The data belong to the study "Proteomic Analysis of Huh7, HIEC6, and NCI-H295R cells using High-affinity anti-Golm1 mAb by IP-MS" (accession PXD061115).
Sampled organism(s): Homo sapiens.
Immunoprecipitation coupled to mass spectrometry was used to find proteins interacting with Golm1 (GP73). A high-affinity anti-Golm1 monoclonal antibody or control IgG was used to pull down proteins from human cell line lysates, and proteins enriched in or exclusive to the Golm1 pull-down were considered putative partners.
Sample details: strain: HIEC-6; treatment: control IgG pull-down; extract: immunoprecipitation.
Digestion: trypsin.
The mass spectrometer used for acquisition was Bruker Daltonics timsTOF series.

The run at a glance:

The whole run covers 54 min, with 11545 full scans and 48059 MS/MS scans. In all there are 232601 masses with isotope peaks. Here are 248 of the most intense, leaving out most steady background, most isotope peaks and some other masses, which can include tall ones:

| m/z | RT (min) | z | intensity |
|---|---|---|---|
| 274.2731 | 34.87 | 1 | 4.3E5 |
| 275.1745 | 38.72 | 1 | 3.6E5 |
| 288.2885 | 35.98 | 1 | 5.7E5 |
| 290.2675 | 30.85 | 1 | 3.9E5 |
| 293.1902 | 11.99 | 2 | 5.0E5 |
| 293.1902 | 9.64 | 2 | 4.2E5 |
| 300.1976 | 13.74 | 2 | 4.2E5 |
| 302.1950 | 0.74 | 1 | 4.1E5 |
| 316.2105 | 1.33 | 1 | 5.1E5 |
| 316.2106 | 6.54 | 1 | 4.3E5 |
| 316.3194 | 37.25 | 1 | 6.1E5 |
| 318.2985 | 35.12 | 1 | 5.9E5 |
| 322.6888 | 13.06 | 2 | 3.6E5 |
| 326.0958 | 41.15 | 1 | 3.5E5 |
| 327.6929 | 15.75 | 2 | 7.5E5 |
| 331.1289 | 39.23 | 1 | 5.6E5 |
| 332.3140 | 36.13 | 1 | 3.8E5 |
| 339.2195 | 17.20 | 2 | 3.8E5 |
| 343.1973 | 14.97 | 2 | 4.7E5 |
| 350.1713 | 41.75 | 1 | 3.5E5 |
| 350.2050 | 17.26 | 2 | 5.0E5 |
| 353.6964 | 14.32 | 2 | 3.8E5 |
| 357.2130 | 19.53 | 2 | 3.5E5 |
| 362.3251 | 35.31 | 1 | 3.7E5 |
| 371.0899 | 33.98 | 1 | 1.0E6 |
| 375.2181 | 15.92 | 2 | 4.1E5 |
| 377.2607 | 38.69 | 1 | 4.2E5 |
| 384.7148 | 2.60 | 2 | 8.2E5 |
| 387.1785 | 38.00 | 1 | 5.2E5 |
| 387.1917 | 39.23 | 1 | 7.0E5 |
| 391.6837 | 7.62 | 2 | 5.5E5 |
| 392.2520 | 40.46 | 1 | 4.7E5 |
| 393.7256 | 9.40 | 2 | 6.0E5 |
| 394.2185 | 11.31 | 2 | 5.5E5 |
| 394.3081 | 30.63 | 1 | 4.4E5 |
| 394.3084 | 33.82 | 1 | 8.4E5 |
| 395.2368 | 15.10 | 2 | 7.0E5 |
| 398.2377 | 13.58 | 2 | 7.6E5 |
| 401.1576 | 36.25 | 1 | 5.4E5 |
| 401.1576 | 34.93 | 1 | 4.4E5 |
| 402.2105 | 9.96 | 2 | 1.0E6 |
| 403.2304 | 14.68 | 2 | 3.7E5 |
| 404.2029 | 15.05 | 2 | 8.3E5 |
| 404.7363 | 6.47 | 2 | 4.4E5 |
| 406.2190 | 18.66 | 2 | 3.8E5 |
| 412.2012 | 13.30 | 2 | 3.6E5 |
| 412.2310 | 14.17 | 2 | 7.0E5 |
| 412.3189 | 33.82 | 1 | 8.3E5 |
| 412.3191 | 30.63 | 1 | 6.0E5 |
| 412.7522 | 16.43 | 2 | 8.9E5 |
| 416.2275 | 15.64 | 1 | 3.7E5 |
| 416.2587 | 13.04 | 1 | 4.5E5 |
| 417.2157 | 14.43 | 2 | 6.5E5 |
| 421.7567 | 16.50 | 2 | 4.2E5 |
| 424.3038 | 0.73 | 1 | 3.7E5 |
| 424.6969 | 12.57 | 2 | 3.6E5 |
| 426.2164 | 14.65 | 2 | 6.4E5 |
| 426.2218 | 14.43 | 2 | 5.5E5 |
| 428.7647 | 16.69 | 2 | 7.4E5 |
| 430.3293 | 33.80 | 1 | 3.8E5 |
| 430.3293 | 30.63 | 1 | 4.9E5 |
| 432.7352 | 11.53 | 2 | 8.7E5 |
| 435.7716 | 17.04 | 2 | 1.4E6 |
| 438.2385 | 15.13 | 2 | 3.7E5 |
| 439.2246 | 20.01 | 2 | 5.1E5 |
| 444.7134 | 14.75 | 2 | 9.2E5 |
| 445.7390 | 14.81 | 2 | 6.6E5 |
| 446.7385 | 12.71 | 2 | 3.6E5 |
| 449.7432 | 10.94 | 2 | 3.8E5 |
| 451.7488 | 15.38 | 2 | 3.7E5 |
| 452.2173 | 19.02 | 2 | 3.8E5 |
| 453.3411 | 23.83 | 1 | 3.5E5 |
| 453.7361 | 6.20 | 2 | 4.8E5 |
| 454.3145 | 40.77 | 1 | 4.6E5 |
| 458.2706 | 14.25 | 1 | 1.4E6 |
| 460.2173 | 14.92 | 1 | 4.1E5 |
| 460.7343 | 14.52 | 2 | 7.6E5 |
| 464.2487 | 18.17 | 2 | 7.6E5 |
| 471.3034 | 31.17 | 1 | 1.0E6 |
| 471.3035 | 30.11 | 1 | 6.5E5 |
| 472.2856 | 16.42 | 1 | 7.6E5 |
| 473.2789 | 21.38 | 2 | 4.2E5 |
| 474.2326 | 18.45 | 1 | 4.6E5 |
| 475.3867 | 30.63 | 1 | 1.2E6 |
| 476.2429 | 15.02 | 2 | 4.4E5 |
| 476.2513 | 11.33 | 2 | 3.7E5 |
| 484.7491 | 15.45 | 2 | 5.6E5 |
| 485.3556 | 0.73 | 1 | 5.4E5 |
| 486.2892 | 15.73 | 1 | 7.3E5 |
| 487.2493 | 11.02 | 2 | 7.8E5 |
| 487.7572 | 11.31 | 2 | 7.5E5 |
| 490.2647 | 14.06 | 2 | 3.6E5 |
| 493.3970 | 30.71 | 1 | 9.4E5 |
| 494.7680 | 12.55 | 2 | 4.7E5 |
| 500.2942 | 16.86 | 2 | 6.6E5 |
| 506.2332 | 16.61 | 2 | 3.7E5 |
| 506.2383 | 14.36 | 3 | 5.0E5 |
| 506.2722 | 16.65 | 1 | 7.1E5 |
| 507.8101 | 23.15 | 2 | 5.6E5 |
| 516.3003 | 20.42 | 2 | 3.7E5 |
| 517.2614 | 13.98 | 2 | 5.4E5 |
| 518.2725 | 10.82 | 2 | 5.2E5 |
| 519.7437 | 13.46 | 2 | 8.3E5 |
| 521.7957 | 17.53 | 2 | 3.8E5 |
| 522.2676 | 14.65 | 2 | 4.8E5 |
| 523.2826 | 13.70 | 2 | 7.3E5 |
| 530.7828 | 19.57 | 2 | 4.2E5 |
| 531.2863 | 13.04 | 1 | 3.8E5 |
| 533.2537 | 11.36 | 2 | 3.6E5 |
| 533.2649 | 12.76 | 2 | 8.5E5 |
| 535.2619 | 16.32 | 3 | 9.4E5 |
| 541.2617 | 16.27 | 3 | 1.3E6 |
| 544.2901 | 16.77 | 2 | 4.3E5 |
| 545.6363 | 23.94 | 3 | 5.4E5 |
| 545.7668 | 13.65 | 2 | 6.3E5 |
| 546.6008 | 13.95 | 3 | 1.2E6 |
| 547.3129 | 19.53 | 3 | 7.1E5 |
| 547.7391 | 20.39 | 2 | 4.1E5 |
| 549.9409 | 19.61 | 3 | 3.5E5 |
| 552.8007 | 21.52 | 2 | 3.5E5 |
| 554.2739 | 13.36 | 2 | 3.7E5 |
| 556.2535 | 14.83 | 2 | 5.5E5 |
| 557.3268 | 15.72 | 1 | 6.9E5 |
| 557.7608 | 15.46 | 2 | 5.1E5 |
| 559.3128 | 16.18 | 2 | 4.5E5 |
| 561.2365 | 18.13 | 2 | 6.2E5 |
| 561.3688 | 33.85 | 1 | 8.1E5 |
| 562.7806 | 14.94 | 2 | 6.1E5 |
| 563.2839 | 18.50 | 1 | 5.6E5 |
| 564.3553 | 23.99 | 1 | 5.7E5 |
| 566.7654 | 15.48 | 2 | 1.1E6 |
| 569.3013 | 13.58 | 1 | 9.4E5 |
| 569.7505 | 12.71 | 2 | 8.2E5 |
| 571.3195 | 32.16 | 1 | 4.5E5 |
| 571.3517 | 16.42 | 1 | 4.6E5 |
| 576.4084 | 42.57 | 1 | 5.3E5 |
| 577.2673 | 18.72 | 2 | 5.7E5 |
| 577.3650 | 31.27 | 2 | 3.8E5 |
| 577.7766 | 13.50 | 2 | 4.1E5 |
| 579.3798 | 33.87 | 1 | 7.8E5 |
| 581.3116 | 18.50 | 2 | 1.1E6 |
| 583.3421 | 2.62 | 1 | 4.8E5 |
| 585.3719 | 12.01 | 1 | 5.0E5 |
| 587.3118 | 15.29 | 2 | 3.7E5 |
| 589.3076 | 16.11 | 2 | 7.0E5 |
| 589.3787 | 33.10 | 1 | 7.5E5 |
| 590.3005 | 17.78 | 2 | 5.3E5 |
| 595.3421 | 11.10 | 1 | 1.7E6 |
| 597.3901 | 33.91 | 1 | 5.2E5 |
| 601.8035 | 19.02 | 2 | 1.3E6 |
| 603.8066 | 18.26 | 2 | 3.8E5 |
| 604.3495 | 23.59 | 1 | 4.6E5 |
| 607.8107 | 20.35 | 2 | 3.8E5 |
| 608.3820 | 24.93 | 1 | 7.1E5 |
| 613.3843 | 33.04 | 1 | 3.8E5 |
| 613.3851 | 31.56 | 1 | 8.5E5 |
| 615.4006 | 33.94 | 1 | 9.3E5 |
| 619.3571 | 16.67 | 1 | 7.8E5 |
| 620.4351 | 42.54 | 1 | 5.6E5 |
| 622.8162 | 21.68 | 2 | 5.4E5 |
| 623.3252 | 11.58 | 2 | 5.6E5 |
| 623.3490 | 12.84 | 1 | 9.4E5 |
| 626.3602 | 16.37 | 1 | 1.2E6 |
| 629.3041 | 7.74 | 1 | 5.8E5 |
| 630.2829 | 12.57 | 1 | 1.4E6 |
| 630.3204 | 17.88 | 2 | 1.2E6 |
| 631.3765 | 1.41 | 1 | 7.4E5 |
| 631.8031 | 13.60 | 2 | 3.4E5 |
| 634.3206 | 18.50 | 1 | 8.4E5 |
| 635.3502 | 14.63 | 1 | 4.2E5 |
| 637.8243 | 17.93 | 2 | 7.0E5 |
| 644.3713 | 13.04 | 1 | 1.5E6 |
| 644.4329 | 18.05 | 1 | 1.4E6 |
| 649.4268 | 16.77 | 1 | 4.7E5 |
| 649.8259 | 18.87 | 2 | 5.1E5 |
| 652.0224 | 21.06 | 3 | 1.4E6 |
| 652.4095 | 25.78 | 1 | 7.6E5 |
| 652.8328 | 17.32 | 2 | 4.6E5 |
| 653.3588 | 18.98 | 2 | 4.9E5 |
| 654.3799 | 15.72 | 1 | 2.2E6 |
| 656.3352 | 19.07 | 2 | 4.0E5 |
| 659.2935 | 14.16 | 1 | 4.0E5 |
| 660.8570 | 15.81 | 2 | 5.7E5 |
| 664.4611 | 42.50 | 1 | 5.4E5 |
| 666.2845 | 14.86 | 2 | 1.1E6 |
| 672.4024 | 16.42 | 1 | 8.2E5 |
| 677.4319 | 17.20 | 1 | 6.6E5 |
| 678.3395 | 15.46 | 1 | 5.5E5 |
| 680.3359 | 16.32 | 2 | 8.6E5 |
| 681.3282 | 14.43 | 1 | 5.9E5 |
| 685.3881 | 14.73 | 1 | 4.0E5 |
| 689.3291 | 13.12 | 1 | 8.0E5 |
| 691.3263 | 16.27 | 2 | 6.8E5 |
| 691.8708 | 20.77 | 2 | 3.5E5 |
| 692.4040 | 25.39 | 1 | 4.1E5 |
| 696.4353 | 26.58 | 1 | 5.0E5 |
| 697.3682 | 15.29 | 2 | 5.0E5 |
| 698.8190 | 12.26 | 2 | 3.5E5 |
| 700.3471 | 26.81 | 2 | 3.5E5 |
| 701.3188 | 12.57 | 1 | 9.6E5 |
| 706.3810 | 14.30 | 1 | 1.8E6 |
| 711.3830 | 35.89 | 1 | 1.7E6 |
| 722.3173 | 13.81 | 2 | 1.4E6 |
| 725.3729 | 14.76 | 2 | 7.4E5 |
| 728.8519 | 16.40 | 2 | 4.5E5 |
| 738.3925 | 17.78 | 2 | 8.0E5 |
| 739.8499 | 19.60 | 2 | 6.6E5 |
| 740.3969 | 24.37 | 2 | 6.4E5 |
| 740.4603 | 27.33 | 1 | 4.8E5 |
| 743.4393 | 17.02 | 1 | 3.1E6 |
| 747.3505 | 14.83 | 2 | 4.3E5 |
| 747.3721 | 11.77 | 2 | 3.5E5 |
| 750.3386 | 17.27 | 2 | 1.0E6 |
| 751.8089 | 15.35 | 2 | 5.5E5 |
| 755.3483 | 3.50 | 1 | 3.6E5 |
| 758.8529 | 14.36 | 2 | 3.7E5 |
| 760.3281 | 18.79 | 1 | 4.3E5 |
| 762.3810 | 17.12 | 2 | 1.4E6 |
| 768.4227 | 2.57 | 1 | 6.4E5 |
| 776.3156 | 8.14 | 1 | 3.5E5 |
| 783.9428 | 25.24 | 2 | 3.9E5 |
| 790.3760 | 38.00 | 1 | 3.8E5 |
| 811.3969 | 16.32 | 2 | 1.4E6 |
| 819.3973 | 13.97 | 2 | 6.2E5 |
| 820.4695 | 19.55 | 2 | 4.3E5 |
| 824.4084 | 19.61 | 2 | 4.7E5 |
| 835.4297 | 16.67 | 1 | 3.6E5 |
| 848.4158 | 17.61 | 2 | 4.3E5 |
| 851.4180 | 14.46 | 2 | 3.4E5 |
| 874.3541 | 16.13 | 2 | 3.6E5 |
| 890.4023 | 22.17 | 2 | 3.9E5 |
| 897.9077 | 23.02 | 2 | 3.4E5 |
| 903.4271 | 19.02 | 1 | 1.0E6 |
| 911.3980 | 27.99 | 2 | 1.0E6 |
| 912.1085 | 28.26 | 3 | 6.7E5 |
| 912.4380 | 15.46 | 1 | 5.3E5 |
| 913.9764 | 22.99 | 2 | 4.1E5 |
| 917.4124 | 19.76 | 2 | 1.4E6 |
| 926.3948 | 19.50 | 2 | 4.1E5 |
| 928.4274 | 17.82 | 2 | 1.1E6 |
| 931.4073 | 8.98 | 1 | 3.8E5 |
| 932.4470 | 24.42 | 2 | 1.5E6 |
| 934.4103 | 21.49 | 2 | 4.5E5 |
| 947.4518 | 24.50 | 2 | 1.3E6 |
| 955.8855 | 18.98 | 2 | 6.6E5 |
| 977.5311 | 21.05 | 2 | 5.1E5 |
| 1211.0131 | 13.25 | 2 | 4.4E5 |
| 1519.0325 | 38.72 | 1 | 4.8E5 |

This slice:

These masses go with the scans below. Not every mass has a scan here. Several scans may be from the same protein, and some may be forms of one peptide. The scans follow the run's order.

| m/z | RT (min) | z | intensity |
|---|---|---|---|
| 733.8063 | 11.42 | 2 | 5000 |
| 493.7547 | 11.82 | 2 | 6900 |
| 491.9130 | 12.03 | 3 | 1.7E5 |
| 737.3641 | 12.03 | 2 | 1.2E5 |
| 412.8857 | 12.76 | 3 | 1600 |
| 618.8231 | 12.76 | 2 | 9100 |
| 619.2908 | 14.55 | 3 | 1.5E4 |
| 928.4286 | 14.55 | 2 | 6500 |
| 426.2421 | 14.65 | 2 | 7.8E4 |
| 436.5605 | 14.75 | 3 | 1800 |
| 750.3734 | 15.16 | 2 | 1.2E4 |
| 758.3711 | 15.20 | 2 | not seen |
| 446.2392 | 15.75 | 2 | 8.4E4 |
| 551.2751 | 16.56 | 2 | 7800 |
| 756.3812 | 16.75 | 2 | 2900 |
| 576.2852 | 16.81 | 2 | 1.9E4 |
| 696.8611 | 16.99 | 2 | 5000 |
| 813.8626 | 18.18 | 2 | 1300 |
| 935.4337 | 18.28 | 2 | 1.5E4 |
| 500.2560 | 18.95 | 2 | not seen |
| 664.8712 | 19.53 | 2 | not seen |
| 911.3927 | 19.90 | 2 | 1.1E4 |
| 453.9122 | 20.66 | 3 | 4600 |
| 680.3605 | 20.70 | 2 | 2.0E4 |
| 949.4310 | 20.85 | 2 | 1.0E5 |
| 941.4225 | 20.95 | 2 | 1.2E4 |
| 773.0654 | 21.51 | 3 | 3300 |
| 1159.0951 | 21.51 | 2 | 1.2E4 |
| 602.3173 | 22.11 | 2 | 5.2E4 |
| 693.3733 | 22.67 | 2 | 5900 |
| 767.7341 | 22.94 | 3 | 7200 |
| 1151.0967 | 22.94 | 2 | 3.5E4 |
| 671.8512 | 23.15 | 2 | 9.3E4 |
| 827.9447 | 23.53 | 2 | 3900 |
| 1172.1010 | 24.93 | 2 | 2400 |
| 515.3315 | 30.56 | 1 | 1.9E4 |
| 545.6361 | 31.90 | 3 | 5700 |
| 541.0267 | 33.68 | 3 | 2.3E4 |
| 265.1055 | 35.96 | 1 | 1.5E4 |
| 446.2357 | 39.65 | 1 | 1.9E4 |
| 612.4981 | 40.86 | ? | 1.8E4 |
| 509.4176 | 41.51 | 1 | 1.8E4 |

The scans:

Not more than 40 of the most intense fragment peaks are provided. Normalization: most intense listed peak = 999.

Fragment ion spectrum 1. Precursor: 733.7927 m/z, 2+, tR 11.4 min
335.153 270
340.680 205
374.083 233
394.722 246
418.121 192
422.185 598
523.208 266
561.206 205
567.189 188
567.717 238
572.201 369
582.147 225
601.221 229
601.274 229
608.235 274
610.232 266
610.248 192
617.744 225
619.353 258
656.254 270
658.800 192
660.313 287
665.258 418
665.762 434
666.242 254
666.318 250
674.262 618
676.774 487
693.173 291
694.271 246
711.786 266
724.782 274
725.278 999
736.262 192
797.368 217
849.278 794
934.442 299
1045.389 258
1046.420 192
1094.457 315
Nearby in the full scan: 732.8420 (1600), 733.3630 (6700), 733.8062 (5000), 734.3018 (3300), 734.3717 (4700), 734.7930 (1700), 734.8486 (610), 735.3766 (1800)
Fragment ions: y3 +STQ = 335.153 | y4 +S = 422.185 | y8 = 934.442 | y9 +C(+57.02) = 1094.457 | b5 = 693.173 | b6 +R = 849.278 | b8 +PV = 1045.389 | b8++ = 523.208 | b10++ +SS = 610.232 | y6-NH3 = 601.274 | b10-H2O++ = 601.221 | prec-H2O++ = 724.782 | prec-NH3++ = 725.278 | int(PC(+57.02)C(+57.02)) = 418.121
Sequence: DPC(+57.02)C(+57.02)C(+57.02)RPVSSTQ (secure)

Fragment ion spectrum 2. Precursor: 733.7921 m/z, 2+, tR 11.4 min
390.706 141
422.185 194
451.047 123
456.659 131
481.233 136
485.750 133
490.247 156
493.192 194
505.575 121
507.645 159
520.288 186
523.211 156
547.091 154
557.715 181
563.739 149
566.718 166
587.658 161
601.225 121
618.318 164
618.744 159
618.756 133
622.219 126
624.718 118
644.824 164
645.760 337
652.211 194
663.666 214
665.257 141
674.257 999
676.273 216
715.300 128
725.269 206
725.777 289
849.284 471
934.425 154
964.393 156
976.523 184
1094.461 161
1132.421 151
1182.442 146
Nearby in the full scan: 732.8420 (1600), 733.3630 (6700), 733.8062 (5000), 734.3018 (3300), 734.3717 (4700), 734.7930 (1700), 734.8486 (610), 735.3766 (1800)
Same precursor as scan 1 and at about the same time. Recurring here: that scan's b6, b8++, y4, y8 and y9.
Fragment ions: y4 = 422.185 | y6 +PV = 618.318 | y8 +C(+57.02)R = 934.425 | y9 +C(+57.02) = 1094.461 | y11++ +PC(+57.02) = 676.273 | b6 = 849.284 | b8++ +PV = 523.211 | b9 +S = 1132.421 | b9++ = 566.718 | y10-H2O++ = 618.744 | b9-H2O++ = 557.715 | b10-H2O++ = 601.225 | prec-NH3++ = 725.269
Sequence: DPC(+57.02)C(+57.02)C(+57.02)RPVSSTQ (secure)

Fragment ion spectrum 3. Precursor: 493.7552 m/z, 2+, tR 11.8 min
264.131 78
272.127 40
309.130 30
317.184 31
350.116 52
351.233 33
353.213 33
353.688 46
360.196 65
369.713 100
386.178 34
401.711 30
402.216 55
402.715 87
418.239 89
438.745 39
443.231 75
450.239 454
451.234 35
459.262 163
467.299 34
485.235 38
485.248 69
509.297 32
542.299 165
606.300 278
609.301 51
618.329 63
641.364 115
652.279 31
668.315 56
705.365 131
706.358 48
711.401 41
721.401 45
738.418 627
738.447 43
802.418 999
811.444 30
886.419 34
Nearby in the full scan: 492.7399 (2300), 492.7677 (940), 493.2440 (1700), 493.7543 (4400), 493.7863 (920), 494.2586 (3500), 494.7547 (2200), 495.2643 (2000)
Fragment ions: y4 = 360.196 | y5 +V = 459.262 | y6 +M(+15.99) = 606.300 | y7 +V = 705.365 | y8 +P = 802.418 | y8++ = 401.711 | y9++ +P = 450.239 | y6-CH4SO = 542.299 | y7-CH4SO = 641.364 | y8-CH4SO = 738.418 | y8-CH4SO++ = 369.713 | y9-CH4SO++ = 418.239 | b3-H2O = 264.131 | b6-H2O = 609.301 | prec-NH3++ = 485.235 | int(PVM(+15.99)V) = 443.231
Sequence: SPPVM(+15.99)VAGGR (secure)

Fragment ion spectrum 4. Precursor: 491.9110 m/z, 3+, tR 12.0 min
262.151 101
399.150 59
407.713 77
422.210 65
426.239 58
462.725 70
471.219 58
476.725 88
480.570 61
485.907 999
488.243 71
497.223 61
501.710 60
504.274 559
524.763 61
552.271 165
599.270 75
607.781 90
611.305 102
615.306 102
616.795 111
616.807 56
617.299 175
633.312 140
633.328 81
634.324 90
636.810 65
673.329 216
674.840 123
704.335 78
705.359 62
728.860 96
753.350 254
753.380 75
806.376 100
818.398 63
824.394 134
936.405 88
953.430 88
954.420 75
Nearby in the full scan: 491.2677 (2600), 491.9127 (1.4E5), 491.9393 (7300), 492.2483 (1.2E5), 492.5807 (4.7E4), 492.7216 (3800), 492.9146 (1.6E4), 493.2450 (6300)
Fragment ions: y2 +SR = 262.151 | y4 +LE = 504.274 | y5 +E = 633.328 | y7 +NA = 818.398 | y9++ +RE = 552.271 | y10++ +E = 616.795 | y11++ +L = 673.329 | y5-H2O = 615.306 | y10-H2O++ = 607.781 | b6-NH3 = 753.350 | b7-NH3 = 824.394 | b8-NH3 = 953.430 | b8-H2O++ = 476.725 | prec-H2O+++ = 485.907
Sequence: QLERENAELESR (secure)

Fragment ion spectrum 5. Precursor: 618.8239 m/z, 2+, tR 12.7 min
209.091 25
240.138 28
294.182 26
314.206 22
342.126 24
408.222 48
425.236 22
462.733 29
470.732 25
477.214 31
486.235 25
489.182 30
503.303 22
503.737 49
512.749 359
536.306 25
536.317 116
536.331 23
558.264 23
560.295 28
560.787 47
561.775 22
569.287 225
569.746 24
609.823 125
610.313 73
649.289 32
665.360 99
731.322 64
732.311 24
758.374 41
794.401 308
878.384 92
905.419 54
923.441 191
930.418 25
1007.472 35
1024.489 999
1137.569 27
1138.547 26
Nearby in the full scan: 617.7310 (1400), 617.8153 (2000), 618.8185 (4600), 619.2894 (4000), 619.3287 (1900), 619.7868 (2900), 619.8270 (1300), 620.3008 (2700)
Fragment ions: y2 +FK = 294.182 | y3 +N = 408.222 | y4 +K = 536.317 | y5 +E = 665.360 | y6 +E = 794.401 | y7 +E = 923.441 | y8 +T = 1024.489 | y8++ = 512.749 | y9 +I = 1137.569 | y9++ = 569.287 | b3 +VIT = 314.206 | y8-NH3 = 1007.472 | b4-H2O = 425.236 | prec-H2O++ = 609.823 | prec-NH3++ = 610.313 | int(TEEE) = 489.182
Sequence: VITEEEKNFK (secure)

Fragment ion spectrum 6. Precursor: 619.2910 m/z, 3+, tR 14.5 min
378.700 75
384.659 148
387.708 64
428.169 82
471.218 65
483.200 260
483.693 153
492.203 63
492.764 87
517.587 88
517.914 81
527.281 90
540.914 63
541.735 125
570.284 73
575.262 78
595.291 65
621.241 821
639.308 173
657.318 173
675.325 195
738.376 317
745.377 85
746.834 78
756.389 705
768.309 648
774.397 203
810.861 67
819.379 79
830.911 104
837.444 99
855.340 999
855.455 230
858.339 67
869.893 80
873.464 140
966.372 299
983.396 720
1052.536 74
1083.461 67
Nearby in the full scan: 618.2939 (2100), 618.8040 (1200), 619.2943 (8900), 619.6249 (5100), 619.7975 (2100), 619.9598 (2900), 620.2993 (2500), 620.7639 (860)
Fragment ions: y5 = 621.241 | y6 +F = 768.309 | y6++ = 384.659 | y7 +S = 855.340 | y7++ = 428.169 | y8 +Q = 983.396 | y8++ = 492.203 | y9++ +V = 541.735 | b7 = 675.325 | b8 +V = 774.397 | b9 +V = 873.464 | y8-NH3 = 966.372 | y8-H2O++ = 483.200 | y8-NH3++ = 483.693 | y15-H2O++ = 819.379 | y16-H2O++ = 869.893 | b6-H2O = 570.284 | b7-H2O = 657.318 | b8-H2O = 756.389 | b9-H2O = 855.455 | b16-NH3++ = 830.911
Sequence: VTQGTTSVVQSFNRGDC(+57.02) (probable)

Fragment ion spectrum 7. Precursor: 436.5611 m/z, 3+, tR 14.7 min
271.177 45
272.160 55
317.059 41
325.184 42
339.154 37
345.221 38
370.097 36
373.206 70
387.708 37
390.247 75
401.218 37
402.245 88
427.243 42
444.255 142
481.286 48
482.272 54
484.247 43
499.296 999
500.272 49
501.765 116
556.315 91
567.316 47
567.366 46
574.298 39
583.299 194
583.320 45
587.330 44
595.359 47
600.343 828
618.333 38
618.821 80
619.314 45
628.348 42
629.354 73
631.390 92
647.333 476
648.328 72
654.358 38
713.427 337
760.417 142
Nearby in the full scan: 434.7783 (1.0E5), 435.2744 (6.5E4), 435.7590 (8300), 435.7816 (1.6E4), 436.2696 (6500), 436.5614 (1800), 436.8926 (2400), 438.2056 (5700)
Fragment ions: y6++ = 387.708 | y7++ +I = 444.255 | y8++ +D = 501.765 | y9++ +Y = 583.299 | y10++ +A = 618.821 | y5-NH3 = 628.348 | y9-H2O++ = 574.298
Sequence: AAYDIEVNTRR (probable)

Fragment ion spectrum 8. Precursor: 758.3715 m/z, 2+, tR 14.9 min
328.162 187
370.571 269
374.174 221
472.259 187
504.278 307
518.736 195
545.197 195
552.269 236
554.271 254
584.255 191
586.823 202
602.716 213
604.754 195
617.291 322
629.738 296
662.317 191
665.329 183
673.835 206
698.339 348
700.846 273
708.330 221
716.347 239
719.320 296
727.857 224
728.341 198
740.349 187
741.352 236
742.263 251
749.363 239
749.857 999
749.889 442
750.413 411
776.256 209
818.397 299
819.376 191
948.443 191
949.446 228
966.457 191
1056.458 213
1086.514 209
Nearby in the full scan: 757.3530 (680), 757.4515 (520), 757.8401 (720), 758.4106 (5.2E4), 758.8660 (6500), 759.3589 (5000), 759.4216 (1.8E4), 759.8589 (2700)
Fragment ions: no ion series assigned
Sequence: not identified

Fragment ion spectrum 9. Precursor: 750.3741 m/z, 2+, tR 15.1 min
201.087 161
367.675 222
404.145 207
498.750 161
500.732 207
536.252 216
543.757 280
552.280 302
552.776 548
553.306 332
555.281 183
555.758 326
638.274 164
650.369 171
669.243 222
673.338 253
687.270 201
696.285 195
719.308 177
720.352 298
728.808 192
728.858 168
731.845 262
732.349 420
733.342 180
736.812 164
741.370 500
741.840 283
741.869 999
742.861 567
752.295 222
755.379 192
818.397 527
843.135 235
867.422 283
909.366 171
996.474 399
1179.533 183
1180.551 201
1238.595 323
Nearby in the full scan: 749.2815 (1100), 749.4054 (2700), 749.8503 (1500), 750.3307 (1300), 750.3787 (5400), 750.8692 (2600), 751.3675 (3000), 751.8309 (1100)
Relative to scan 4, the neutral mass is about 26.02 Da heavier. The peaks in common include that scan's y7, y9++ and y11++.
Fragment ions: y7 = 818.397 | y9++ +RE = 552.280 | y11++ +LE = 673.338 | b4 = 553.306 | b7 +ENA = 867.422 | b8 +E = 996.474 | b9++ +L = 555.281 | b10 +E = 1238.595 | y9-NH3++ = 543.757 | prec-H2O++ = 741.370 | prec-NH3++ = 741.869 | int(AE) = 201.087
Sequence: (+26.02)-QLERENAELESR (probable)

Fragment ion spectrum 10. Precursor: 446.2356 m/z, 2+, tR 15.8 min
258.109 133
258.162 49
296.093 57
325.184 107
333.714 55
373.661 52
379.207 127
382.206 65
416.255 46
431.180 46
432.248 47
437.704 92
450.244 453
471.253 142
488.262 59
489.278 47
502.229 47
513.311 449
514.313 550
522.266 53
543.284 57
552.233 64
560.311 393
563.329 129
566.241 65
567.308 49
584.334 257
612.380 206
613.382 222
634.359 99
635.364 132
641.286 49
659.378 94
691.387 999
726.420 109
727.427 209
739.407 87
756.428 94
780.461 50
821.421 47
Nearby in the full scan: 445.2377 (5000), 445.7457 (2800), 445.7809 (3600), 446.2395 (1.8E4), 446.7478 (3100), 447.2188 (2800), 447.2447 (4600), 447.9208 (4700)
Fragment ions: y3 +GFR = 379.207 | y4 +A = 450.244 | y5 +I = 563.329 | y6 +A = 634.359 | y7 +G = 691.387 | b3 +AEG = 258.109
Sequence: AEGAIAGFR (secure)

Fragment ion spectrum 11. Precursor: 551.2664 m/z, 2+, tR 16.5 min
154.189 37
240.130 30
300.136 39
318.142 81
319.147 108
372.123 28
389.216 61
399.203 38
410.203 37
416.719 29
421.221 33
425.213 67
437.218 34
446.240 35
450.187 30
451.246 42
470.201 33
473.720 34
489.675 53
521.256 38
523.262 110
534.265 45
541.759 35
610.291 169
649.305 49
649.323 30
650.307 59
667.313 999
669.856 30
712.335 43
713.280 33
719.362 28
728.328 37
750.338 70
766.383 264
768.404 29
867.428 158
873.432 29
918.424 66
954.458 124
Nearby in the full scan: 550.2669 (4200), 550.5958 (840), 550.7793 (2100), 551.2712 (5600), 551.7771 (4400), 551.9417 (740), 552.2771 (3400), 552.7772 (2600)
Fragment ions: y5 = 523.262 | y6 +S = 610.291 | y7 +G = 667.313 | y8 +V = 766.383 | y9 +T = 867.428 | y10 +S = 954.458 | y7-H2O = 649.305 | y9-H2O++ = 425.213 | b3-H2O = 318.142
Sequence: FSTVGSGFGSR (secure)

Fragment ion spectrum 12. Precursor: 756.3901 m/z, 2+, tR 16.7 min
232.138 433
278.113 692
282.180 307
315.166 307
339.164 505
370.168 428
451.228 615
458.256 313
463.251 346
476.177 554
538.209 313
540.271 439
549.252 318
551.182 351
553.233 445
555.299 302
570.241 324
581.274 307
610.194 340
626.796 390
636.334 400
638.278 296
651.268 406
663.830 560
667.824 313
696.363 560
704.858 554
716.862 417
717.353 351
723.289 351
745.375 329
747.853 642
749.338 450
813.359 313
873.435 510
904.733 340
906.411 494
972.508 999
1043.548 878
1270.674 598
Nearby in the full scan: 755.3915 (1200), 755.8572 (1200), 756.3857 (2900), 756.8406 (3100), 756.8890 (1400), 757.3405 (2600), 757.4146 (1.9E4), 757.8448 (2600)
Fragment ions: y6 = 745.375 | y7 +Q = 873.435 | y8 +V = 972.508 | y9 +A = 1043.548 | y11 +QV = 1270.674 | b3 +(+42.01)-AQQ = 370.168 | b5 +VA = 540.271 | b4-H2O = 451.228
Sequence: (+42.01)-AQQVAVQEQEIAR (favoured)

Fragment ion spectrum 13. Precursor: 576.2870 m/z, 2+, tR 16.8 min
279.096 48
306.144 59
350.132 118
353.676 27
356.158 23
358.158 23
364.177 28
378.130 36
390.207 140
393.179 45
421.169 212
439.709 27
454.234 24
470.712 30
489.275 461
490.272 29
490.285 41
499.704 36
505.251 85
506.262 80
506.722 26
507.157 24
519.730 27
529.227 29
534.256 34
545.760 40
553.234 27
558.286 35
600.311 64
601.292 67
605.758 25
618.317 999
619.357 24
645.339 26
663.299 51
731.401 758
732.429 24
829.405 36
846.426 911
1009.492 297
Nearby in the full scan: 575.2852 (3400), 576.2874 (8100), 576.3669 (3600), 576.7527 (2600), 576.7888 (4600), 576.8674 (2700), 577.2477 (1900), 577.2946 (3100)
Fragment ions: y3 +NTR = 390.207 | y4 +V = 489.275 | y5 +E = 618.317 | y6 +I = 731.401 | y7 +D = 846.426 | y8 +Y = 1009.492 | y8++ = 505.251 | b3 +AAY = 306.144 | b4 +D = 421.169 | b5 +I = 534.256 | b6 +E = 663.299 | y5-H2O = 600.311 | y5-NH3 = 601.292 | y7-NH3 = 829.405 | a5 = 506.262 | int(YD) = 279.096 | int(AYD) = 350.132 | int(DIE) = 358.158
Sequence: AAYDIEVNTR (secure)

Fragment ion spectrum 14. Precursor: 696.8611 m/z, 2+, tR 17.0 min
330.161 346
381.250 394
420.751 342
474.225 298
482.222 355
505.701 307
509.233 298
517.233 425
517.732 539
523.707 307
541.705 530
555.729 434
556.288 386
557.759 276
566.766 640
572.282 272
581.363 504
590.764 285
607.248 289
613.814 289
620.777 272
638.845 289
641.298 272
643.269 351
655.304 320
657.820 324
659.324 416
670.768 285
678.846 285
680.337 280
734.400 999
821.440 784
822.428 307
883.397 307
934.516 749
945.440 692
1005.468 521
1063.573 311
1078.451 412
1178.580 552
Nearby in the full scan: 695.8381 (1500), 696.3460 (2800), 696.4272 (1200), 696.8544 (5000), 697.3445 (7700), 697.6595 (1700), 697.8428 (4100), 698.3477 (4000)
Fragment ions: y7 = 734.400 | y8 +S = 821.440 | y9 +L = 934.516 | y10 +E = 1063.573 | y11 +D = 1178.580 | b3 +TLD = 330.161 | b5 +EL = 572.282 | b6 +S = 659.324 | b9 +QGT = 945.440 | b6-H2O = 641.298
Sequence: TLDELSQGTTTVK (secure)

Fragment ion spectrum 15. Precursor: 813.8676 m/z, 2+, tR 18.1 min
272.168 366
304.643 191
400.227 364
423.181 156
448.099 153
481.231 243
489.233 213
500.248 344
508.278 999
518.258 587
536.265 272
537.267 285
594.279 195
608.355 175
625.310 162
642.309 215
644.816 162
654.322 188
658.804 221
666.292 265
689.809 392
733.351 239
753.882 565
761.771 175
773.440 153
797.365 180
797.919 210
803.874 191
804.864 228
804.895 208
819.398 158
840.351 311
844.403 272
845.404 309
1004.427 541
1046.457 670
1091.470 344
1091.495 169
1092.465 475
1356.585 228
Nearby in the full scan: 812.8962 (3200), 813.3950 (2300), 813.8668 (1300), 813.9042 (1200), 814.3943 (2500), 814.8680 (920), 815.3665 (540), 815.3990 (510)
Fragment ions: y2 +PR = 272.168 | y3 +Q = 400.227 | y8 = 844.403 | y9 +C(+57.02) = 1004.427 | y10 +S = 1091.470 | y13++ +SSL = 689.809 | b4 = 423.181 | b5 +L = 536.265 | b8 +SC(+57.02)G = 840.351 | b5-H2O = 518.258 | prec-H2O++ = 804.864
Sequence: TFSSLSC(+57.02)GGGC(+57.02)LQPR (secure)

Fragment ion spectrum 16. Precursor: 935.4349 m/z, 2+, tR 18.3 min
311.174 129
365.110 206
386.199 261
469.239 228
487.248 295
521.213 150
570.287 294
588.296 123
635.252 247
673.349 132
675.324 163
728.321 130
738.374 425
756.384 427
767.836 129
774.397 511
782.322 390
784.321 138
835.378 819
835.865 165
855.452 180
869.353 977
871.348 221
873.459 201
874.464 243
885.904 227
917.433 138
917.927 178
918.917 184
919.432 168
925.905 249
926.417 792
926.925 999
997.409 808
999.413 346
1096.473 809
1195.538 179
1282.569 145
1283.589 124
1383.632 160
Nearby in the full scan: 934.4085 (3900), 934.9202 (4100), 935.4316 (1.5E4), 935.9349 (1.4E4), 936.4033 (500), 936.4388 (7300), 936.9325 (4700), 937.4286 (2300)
Fragment ions: no ion series assigned
Sequence: not identified

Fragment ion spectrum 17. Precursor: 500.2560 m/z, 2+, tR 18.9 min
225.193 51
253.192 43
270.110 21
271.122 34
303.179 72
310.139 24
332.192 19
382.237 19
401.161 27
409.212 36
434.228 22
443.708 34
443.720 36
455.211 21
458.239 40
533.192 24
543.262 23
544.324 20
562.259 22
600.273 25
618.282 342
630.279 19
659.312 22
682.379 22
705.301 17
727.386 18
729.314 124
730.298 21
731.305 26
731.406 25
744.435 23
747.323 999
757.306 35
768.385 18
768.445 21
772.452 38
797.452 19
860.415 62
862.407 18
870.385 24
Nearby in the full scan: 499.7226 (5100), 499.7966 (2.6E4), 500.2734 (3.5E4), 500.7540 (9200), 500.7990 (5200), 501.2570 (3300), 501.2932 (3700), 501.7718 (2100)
Fragment ions: no ion series assigned
Sequence: unassigned

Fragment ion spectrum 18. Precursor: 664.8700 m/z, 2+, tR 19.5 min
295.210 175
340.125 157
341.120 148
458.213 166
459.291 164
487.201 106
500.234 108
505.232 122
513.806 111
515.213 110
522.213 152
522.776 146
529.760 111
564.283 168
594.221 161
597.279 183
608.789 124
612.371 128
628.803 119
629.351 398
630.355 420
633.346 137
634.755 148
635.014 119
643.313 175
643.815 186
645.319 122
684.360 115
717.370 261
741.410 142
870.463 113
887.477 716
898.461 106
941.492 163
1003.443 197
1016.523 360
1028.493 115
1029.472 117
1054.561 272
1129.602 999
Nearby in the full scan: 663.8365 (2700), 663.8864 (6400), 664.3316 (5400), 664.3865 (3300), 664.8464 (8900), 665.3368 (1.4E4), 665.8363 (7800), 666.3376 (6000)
Fragment ions: y4 = 459.291 | y6 +EE = 717.370 | y8 +GL = 887.477 | b6 = 612.371 | b7 +E = 741.410 | b8 +E = 870.463 | b9 +A = 941.492 | b10 +L = 1054.561
Sequence: (+42.01)-SKLAGLEEALQK (uncertain)

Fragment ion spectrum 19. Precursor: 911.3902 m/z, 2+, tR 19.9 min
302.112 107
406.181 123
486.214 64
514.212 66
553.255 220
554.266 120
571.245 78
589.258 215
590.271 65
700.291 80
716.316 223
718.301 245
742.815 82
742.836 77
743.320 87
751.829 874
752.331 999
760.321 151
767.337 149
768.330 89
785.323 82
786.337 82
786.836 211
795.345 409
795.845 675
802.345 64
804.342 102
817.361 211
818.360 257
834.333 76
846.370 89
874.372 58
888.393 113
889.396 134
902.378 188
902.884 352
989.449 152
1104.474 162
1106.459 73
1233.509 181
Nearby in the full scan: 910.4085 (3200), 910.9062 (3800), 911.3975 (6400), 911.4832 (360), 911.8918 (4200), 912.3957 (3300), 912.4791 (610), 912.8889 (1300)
Fragment ions: no ion series assigned
Sequence: not identified

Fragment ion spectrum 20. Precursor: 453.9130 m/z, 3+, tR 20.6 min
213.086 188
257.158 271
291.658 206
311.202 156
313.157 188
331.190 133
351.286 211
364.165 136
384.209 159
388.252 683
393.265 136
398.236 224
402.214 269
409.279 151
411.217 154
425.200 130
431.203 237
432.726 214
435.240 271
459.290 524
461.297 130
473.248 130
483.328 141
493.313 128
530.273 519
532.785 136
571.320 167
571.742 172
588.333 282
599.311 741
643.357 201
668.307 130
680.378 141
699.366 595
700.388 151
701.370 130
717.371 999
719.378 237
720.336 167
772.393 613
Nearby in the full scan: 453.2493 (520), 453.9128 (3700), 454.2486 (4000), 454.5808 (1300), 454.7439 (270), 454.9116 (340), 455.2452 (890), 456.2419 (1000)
Fragment ions: y3 +LQK = 388.252 | y4 +A = 459.290 | y5 +E = 588.333 | y6 +E = 717.371 | b3 +C(+57.02)KL = 402.214 | b4 +A = 473.248 | b5 +G = 530.273 | b6 +L = 643.357 | b7 +E = 772.393 | y2-H2O = 257.158 | y6-H2O = 699.366 | y8-H2O++ = 435.240 | b3-H2O = 384.209
Sequence: C(+57.02)KLAGLEEALQK (secure)

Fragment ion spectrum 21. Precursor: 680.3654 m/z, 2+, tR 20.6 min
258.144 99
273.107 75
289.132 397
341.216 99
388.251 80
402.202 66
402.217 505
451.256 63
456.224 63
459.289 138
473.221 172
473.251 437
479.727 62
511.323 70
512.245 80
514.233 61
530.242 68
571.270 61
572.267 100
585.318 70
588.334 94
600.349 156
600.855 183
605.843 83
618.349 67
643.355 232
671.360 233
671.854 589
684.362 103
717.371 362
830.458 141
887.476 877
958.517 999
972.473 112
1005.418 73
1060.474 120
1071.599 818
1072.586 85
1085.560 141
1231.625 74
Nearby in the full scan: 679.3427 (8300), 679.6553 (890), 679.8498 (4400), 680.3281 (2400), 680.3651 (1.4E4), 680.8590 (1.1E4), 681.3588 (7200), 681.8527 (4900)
Same neutral mass as scan 20, in a different charge state and at about the same time. The peaks in common include that scan's b3, b4, b6, y3, y4, y5 and y6.
Fragment ions: y3 +LQK = 388.251 | y4 +A = 459.289 | y5 +E = 588.334 | y6 +E = 717.371 | y7 +L = 830.458 | y8 +G = 887.476 | y9 +A = 958.517 | y10 +L = 1071.599 | y11++ +K = 600.349 | b2 +C(+57.02)K = 289.132 | b3 +L = 402.217 | b4 +A = 473.251 | b6 +GL = 643.355 | b9 +EEA = 972.473 | b10 +L = 1085.560 | y2-NH3 = 258.144 | b4-NH3 = 456.224 | prec-H2O++ = 671.360 | prec-NH3++ = 671.854 | y11++ isotope = 600.855
Sequence: C(+57.02)KLAGLEEALQK (secure)

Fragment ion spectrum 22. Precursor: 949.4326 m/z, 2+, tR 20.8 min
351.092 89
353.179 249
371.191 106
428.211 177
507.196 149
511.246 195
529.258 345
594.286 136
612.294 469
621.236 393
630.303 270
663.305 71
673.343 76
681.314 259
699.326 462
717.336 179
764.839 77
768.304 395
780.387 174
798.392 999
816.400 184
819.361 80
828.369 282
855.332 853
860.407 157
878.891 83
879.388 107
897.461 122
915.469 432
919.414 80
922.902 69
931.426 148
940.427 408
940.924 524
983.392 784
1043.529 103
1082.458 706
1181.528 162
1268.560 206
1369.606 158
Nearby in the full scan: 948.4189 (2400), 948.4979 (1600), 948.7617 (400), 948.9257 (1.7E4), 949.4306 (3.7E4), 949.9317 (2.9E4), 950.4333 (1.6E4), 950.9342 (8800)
Relative to scan 6, this peptide measures about 42.00 Da heavier. Recurring here: scan 6's y5, y6, y7 and y8. Shifted by that mass: that scan's b7 to 717.336, b8 to 816.400, b9 to 915.469.
Fragment ions: y3 +GDC(+57.02) = 351.092 | y4 +R = 507.196 | y5 +N = 621.236 | y6 +F = 768.304 | y7 +S = 855.332 | y8 +Q = 983.392 | y9 +V = 1082.458 | y10 +V = 1181.528 | y11 +S = 1268.560 | y12 +T = 1369.606 | y15++ +QGT = 828.369 | y16++ +T = 878.891 | b3 +(+42.01)-VTQ = 371.191 | b4 +G = 428.211 | b5 +T = 529.258 | b6 +T = 630.303 | b7 +S = 717.336 | b8 +V = 816.400 | b9 +V = 915.469 | b10 +Q = 1043.529 | b16++ = 860.407 | y15-H2O++ = 819.361 | b3-H2O = 353.179 | b5-H2O = 511.246 | b6-H2O = 612.294 | b7-H2O = 699.326 | b8-H2O = 798.392 | b9-H2O = 897.461 | prec-H2O++ = 940.427 | prec-NH3++ = 940.924 | y16++ isotope = 879.388
Sequence: (+42.01)-VTQGTTSVVQSFNRGDC(+57.02) (probable)

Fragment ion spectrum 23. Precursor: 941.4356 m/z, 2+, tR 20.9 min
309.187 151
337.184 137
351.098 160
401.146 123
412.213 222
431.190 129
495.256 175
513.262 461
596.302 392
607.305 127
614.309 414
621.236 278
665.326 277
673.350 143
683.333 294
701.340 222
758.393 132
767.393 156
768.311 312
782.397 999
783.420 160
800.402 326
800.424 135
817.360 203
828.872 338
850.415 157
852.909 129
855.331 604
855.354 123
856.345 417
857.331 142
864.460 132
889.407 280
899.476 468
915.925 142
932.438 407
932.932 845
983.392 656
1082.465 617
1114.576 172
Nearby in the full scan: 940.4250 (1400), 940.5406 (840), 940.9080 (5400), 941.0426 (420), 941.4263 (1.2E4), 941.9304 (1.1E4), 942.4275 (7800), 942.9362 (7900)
Compared with scan 6, this peptide measures about 26.01 Da heavier. Recurring here: scan 6's y5, y6, y7 and y8. Moved by the same mass: scan 6's b7 to 701.340, b9 to 899.476.
Fragment ions: y3 +GDC(+57.02) = 351.098 | y5 +NR = 621.236 | y6 +F = 768.311 | y7 +S = 855.331 | y8 +Q = 983.392 | y9 +V = 1082.465 | b4 = 412.213 | b5 +T = 513.262 | b6 +T = 614.309 | b7 +S = 701.340 | b8 +V = 800.424 | b9 +V = 899.476 | b11 +QS = 1114.576 | b3-H2O = 337.184 | b5-H2O = 495.256 | b6-H2O = 596.302 | b7-H2O = 683.333 | b8-H2O = 782.397 | a7 = 673.350 | prec-H2O++ = 932.438 | prec-NH3++ = 932.932
Sequence: (+26.02)-VTQGTTSVVQSFNRGDC(+57.02) (probable)

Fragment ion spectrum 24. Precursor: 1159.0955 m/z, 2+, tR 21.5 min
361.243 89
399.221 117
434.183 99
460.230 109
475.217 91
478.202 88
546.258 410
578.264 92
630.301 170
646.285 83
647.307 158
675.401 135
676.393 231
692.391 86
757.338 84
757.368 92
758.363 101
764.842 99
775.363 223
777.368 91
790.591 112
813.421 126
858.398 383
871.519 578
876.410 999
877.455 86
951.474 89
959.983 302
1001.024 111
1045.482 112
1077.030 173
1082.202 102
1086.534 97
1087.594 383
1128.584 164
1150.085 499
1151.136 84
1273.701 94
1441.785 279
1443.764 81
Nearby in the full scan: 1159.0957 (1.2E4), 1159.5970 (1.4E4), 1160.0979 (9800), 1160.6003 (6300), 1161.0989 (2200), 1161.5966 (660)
Fragment ions: y3 +TIK = 361.243 | y7 = 675.401 | y9 +PV = 871.519 | y11 +SE = 1087.594 | y13 +SV = 1273.701 | y15 +PA = 1441.785 | y19++ = 959.983 | b4 = 399.221 | b5 +M(+15.99) = 546.258 | b6 +T = 647.307 | b7 +Q = 775.363 | b8 +T = 876.410 | y19-NH3++ = 951.474 | b8-H2O = 858.398 | prec-H2O++ = 1150.085 | int(DIVM(+15.99)) = 475.217
Sequence: ADIVM(+15.99)TQTPASVSEPVGGTVTIK (probable)

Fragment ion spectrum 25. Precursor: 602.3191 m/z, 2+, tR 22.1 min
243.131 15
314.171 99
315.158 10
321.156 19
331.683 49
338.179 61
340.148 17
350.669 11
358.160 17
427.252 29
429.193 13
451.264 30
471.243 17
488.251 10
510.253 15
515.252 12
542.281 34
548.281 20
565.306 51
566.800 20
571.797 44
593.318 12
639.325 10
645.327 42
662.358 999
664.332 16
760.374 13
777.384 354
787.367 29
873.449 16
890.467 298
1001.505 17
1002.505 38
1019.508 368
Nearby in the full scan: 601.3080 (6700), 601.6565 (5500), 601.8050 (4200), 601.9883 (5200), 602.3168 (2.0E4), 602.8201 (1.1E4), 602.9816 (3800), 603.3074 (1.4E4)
Fragment ions: y2 +YR = 338.179 | y3 +L = 451.264 | y4 +N = 565.306 | y5 +P = 662.358 | y5++ = 331.683 | y6 +D = 777.384 | y7 +L = 890.467 | y8 +E = 1019.508 | y8++ = 510.253 | y9++ +L = 566.800 | b3 +ALE = 314.171 | b4 +L = 427.252 | b5 +D = 542.281 | b6 +P = 639.325 | y2-NH3 = 321.156 | y4-NH3 = 548.281 | y5-NH3 = 645.327 | y7-NH3 = 873.449 | y8-H2O = 1001.505 | prec-H2O++ = 593.318 | int(LE) = 243.131 | int(ELD-H2O) = 340.148 | int(ELD) = 358.160 | int(LELD) = 471.243
Sequence: ALELDPNLYR (secure)

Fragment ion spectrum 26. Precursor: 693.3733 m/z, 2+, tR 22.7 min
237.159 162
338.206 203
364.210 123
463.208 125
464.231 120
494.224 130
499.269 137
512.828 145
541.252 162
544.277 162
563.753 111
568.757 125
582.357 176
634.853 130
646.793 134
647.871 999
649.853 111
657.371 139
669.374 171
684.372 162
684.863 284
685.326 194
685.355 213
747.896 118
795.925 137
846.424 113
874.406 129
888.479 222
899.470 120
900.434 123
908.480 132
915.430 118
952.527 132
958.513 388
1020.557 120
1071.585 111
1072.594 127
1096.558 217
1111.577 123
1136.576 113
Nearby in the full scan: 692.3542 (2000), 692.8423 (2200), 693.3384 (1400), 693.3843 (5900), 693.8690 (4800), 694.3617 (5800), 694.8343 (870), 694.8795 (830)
Relative to scan 21, the neutral mass is about 26.02 Da heavier. Shared peaks include scan 21's y9 and y10. Shifted by that mass: scan 21's b4 to 499.269, b6 to 669.374, b10 to 1111.577.
Fragment ions: y9 = 958.513 | y10 +L = 1071.585 | b4 = 499.269 | b6 +GL = 669.374 | b8++ +EE = 464.231 | b10 +AL = 1111.577 | prec-H2O++ = 684.372 | prec-NH3++ = 684.863 | y10 isotope = 1072.594
Sequence: (+26.02)-C(+57.02)KLAGLEEALQK (probable)

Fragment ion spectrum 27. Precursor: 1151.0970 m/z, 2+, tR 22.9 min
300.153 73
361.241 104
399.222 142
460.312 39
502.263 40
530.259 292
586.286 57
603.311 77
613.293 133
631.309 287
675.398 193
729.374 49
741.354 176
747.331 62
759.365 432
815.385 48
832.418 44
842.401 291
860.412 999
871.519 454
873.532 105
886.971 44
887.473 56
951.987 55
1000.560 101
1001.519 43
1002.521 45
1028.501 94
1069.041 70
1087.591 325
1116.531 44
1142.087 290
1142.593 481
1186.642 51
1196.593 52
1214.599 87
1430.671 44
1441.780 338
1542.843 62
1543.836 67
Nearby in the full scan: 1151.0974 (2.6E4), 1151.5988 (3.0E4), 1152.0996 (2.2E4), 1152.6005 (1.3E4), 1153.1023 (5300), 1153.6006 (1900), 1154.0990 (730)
Relative to scan 24, this peptide measures about 16.00 Da lighter. The peaks in common include that scan's b4, y3, y7, y9, y11 and y15. Moved by the same mass, divided by the ion's charge: that scan's b5 to 530.259, b6 to 631.309, b7 to 759.365, b8 to 860.412, y19++ to 951.987.
Fragment ions: y3 +TIK = 361.241 | y4 +V = 460.312 | y7 +GGT = 675.398 | y9 +PV = 871.519 | y10 +E = 1000.560 | y11 +S = 1087.591 | y15 = 1441.780 | y19++ = 951.987 | y20++ +V = 1001.519 | b3 +ADI = 300.153 | b4 +V = 399.222 | b5 +M = 530.259 | b6 +T = 631.309 | b7 +Q = 759.365 | b8 +T = 860.412 | b10 +PA = 1028.501 | b12 +SV = 1214.599 | b14 +SE = 1430.671 | b6-H2O = 613.293 | b7-H2O = 741.354 | b8-H2O = 842.401 | b12-H2O = 1196.593 | a5 = 502.263 | a6 = 603.311 | a8 = 832.418 | prec-H2O++ = 1142.087 | prec-NH3++ = 1142.593
Sequence: ADIVMTQTPASVSEPVGGTVTIK (secure)

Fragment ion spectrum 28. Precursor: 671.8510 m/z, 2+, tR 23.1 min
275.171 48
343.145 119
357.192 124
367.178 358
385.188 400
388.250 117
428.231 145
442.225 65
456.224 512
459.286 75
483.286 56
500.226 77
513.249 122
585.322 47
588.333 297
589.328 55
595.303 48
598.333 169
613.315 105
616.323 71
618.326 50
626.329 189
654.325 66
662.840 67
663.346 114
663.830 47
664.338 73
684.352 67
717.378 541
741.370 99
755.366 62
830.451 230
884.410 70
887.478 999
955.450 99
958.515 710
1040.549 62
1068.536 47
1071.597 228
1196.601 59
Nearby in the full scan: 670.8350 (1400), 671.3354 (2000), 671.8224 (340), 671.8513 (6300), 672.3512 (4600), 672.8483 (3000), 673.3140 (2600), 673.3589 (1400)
Relative to scan 21, the neutral mass is about 17.03 Da lighter. The peaks in common include that scan's y3, y4, y5, y6, y7, y8, y9 and y10. Moved by the same mass: that scan's b3 to 385.188, b4 to 456.224, b6 to 626.329, b9 to 955.450, b10 to 1068.536.
Fragment ions: y2 +QK = 275.171 | y3 +L = 388.250 | y4 +A = 459.286 | y5 +E = 588.333 | y6 +E = 717.378 | y7 +L = 830.451 | y8 +G = 887.478 | y9 +A = 958.515 | y10 +L = 1071.597 | b3 +C(+39.99)KL = 385.188 | b4 +A = 456.224 | b5 +G = 513.249 | b6 +L = 626.329 | b7 +E = 755.366 | b8 +E = 884.410 | b9 +A = 955.450 | b10 +L = 1068.536 | b11 +Q = 1196.601 | b3-H2O = 367.178 | a3 = 357.192 | a4 = 428.231 | a6 = 598.333 | prec-H2O++ = 662.840 | prec-NH3++ = 663.346 | int(EALQ) = 442.225
Sequence: C(+39.99)KLAGLEEALQK (favoured)

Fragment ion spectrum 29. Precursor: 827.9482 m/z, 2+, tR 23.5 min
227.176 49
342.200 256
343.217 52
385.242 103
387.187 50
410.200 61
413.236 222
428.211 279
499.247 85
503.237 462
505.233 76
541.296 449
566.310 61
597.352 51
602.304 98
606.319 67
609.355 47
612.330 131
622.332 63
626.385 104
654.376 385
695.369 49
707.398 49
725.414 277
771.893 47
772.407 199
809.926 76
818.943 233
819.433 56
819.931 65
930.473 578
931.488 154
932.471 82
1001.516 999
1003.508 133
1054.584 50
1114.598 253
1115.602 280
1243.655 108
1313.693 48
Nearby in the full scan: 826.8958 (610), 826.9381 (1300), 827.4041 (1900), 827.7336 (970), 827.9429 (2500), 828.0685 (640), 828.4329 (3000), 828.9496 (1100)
Fragment ions: y4 = 503.237 | y5 +V = 602.304 | y7 +GL = 772.407 | y9 +TG = 930.473 | y10 +A = 1001.516 | y11 +L = 1114.598 | y13 +AQ = 1313.693 | b2 +LL = 227.176 | b3 +D = 342.200 | b4 +A = 413.236 | b5 +Q = 541.296 | b6 +L = 654.376 | b7 +A = 725.414 | b7-H2O = 707.398 | a4 = 385.242 | a6 = 626.385 | prec-H2O++ = 818.943 | prec-NH3++ = 819.433 | int(LDAQ) = 428.211 | prec-NH3++ isotope = 819.931 | y11 isotope = 1115.602
Sequence: LLDAQLATGGLVC(+57.02)PAR (secure)

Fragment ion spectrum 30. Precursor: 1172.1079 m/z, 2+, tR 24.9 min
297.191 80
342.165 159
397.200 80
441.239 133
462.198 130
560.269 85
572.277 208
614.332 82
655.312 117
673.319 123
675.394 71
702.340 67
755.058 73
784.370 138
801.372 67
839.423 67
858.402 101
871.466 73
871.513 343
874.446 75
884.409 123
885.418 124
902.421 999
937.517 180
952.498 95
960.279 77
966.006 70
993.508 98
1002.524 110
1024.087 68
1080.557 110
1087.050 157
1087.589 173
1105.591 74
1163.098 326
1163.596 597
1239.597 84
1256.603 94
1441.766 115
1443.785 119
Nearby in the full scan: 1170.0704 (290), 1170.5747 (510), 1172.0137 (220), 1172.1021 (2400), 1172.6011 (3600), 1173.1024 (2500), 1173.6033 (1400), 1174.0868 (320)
Compared with scan 27, the neutral mass is about 42.02 Da heavier. Recurring here: that scan's y7, y9, y11 and y15. Shifted by that mass: scan 27's b3 to 342.165, b4 to 441.239, b5 to 572.277, b6 to 673.319, b7 to 801.372.
Fragment ions: y7 = 675.394 | y9 +PV = 871.513 | y11 +SE = 1087.589 | y15 = 1441.766 | b3 +(+42.01)-ADI = 342.165 | b4 +V = 441.239 | b5 +M = 572.277 | b6 +T = 673.319 | b7 +Q = 801.372 | b8 +T = 902.421 | b12 = 1256.603 | b6-H2O = 655.312 | b8-H2O = 884.409 | b8-NH3 = 885.418 | b12-NH3 = 1239.597 | prec-H2O++ = 1163.098 | prec-NH3++ = 1163.596 | int(MTQT) = 462.198
Sequence: (+42.01)-ADIVMTQTPASVSEPVGGTVTIK (probable)

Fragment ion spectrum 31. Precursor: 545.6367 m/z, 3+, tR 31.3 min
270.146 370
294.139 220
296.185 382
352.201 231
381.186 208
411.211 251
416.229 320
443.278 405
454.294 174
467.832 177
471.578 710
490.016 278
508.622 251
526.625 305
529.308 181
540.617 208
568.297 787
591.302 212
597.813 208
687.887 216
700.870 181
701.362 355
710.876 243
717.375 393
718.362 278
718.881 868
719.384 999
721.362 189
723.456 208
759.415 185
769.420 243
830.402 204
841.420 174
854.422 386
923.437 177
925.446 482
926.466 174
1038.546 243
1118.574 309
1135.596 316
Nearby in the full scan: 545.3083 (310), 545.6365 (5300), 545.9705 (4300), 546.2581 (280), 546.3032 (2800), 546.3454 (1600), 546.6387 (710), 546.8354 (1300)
Fragment ions: no ion series assigned
Sequence: unidentified

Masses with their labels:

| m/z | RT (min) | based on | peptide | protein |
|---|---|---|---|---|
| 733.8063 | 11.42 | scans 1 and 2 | DPC(+57.02)C(+57.02)C(+57.02)RPVSSTQ | - |
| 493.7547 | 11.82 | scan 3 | SPPVM(+15.99)VAGGR | FLOT1 |
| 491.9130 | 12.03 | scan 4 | QLERENAELESR | - |
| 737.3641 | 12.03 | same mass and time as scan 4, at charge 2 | QLERENAELESR | - |
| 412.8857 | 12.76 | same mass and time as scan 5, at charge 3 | VITEEEKNFK | RPL13 |
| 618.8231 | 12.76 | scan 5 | VITEEEKNFK | RPL13 |
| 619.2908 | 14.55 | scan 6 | VTQGTTSVVQSFNRGDC(+57.02) | - |
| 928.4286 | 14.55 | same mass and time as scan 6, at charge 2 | VTQGTTSVVQSFNRGDC(+57.02) | - |
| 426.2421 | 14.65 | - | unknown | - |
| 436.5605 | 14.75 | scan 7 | AAYDIEVNTRR | FLOT1 |
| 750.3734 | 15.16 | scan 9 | (+26.02)-QLERENAELESR | - |
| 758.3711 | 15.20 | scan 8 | unknown | - |
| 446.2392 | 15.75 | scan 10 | AEGAIAGFR | EPPK1 |
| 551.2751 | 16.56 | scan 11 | FSTVGSGFGSR | - |
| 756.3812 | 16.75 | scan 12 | (+42.01)-AQQVAVQEQEIAR (uncertain) | FLOT1, if the peptide is right |
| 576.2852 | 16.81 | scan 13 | AAYDIEVNTR | FLOT1 |
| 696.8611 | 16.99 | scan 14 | TLDELSQGTTTVK | EPPK1 |
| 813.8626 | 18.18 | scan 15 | TFSSLSC(+57.02)GGGC(+57.02)LQPR | - |
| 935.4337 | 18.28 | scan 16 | unknown | - |
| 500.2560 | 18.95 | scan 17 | unknown | - |
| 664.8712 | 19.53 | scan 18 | (+42.01)-SKLAGLEEALQK (uncertain) | - |
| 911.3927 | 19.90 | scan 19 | unknown | - |
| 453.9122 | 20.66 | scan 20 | C(+57.02)KLAGLEEALQK | - |
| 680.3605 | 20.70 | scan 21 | C(+57.02)KLAGLEEALQK | - |
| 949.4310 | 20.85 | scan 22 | (+42.01)-VTQGTTSVVQSFNRGDC(+57.02) | - |
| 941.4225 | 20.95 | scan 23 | (+26.02)-VTQGTTSVVQSFNRGDC(+57.02) | - |
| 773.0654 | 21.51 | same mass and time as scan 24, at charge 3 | ADIVM(+15.99)TQTPASVSEPVGGTVTIK | - |
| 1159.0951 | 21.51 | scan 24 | ADIVM(+15.99)TQTPASVSEPVGGTVTIK | - |
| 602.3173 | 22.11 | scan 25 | ALELDPNLYR | MYH10 (or a close relative) |
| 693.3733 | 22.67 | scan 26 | (+26.02)-C(+57.02)KLAGLEEALQK | - |
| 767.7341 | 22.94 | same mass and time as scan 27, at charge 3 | ADIVMTQTPASVSEPVGGTVTIK | - |
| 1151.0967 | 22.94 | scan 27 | ADIVMTQTPASVSEPVGGTVTIK | - |
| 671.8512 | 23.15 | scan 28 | C(+39.99)KLAGLEEALQK (uncertain) | - |
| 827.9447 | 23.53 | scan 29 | LLDAQLATGGLVC(+57.02)PAR | EPPK1 |
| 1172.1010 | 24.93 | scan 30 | (+42.01)-ADIVMTQTPASVSEPVGGTVTIK | - |
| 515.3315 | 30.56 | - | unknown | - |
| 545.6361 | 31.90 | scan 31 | unknown | - |
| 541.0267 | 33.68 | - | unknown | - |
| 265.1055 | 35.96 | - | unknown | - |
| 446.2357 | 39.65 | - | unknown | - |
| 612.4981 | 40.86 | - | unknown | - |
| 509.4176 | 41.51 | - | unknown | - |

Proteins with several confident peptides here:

- Scans 3, 7 and 13: 3 peptides of Flotillin-1 (FLOT1, O75955). These scans cover residues 19-28 and 221-231 of its 427 residues. Scan 12 may belong here too.
- Scans 10, 14 and 29: 3 peptides of Epiplakin (EPPK1, P58107). These scans cover residues 394-409, 1004-1012 and 1543-1555 of its 5088 residues.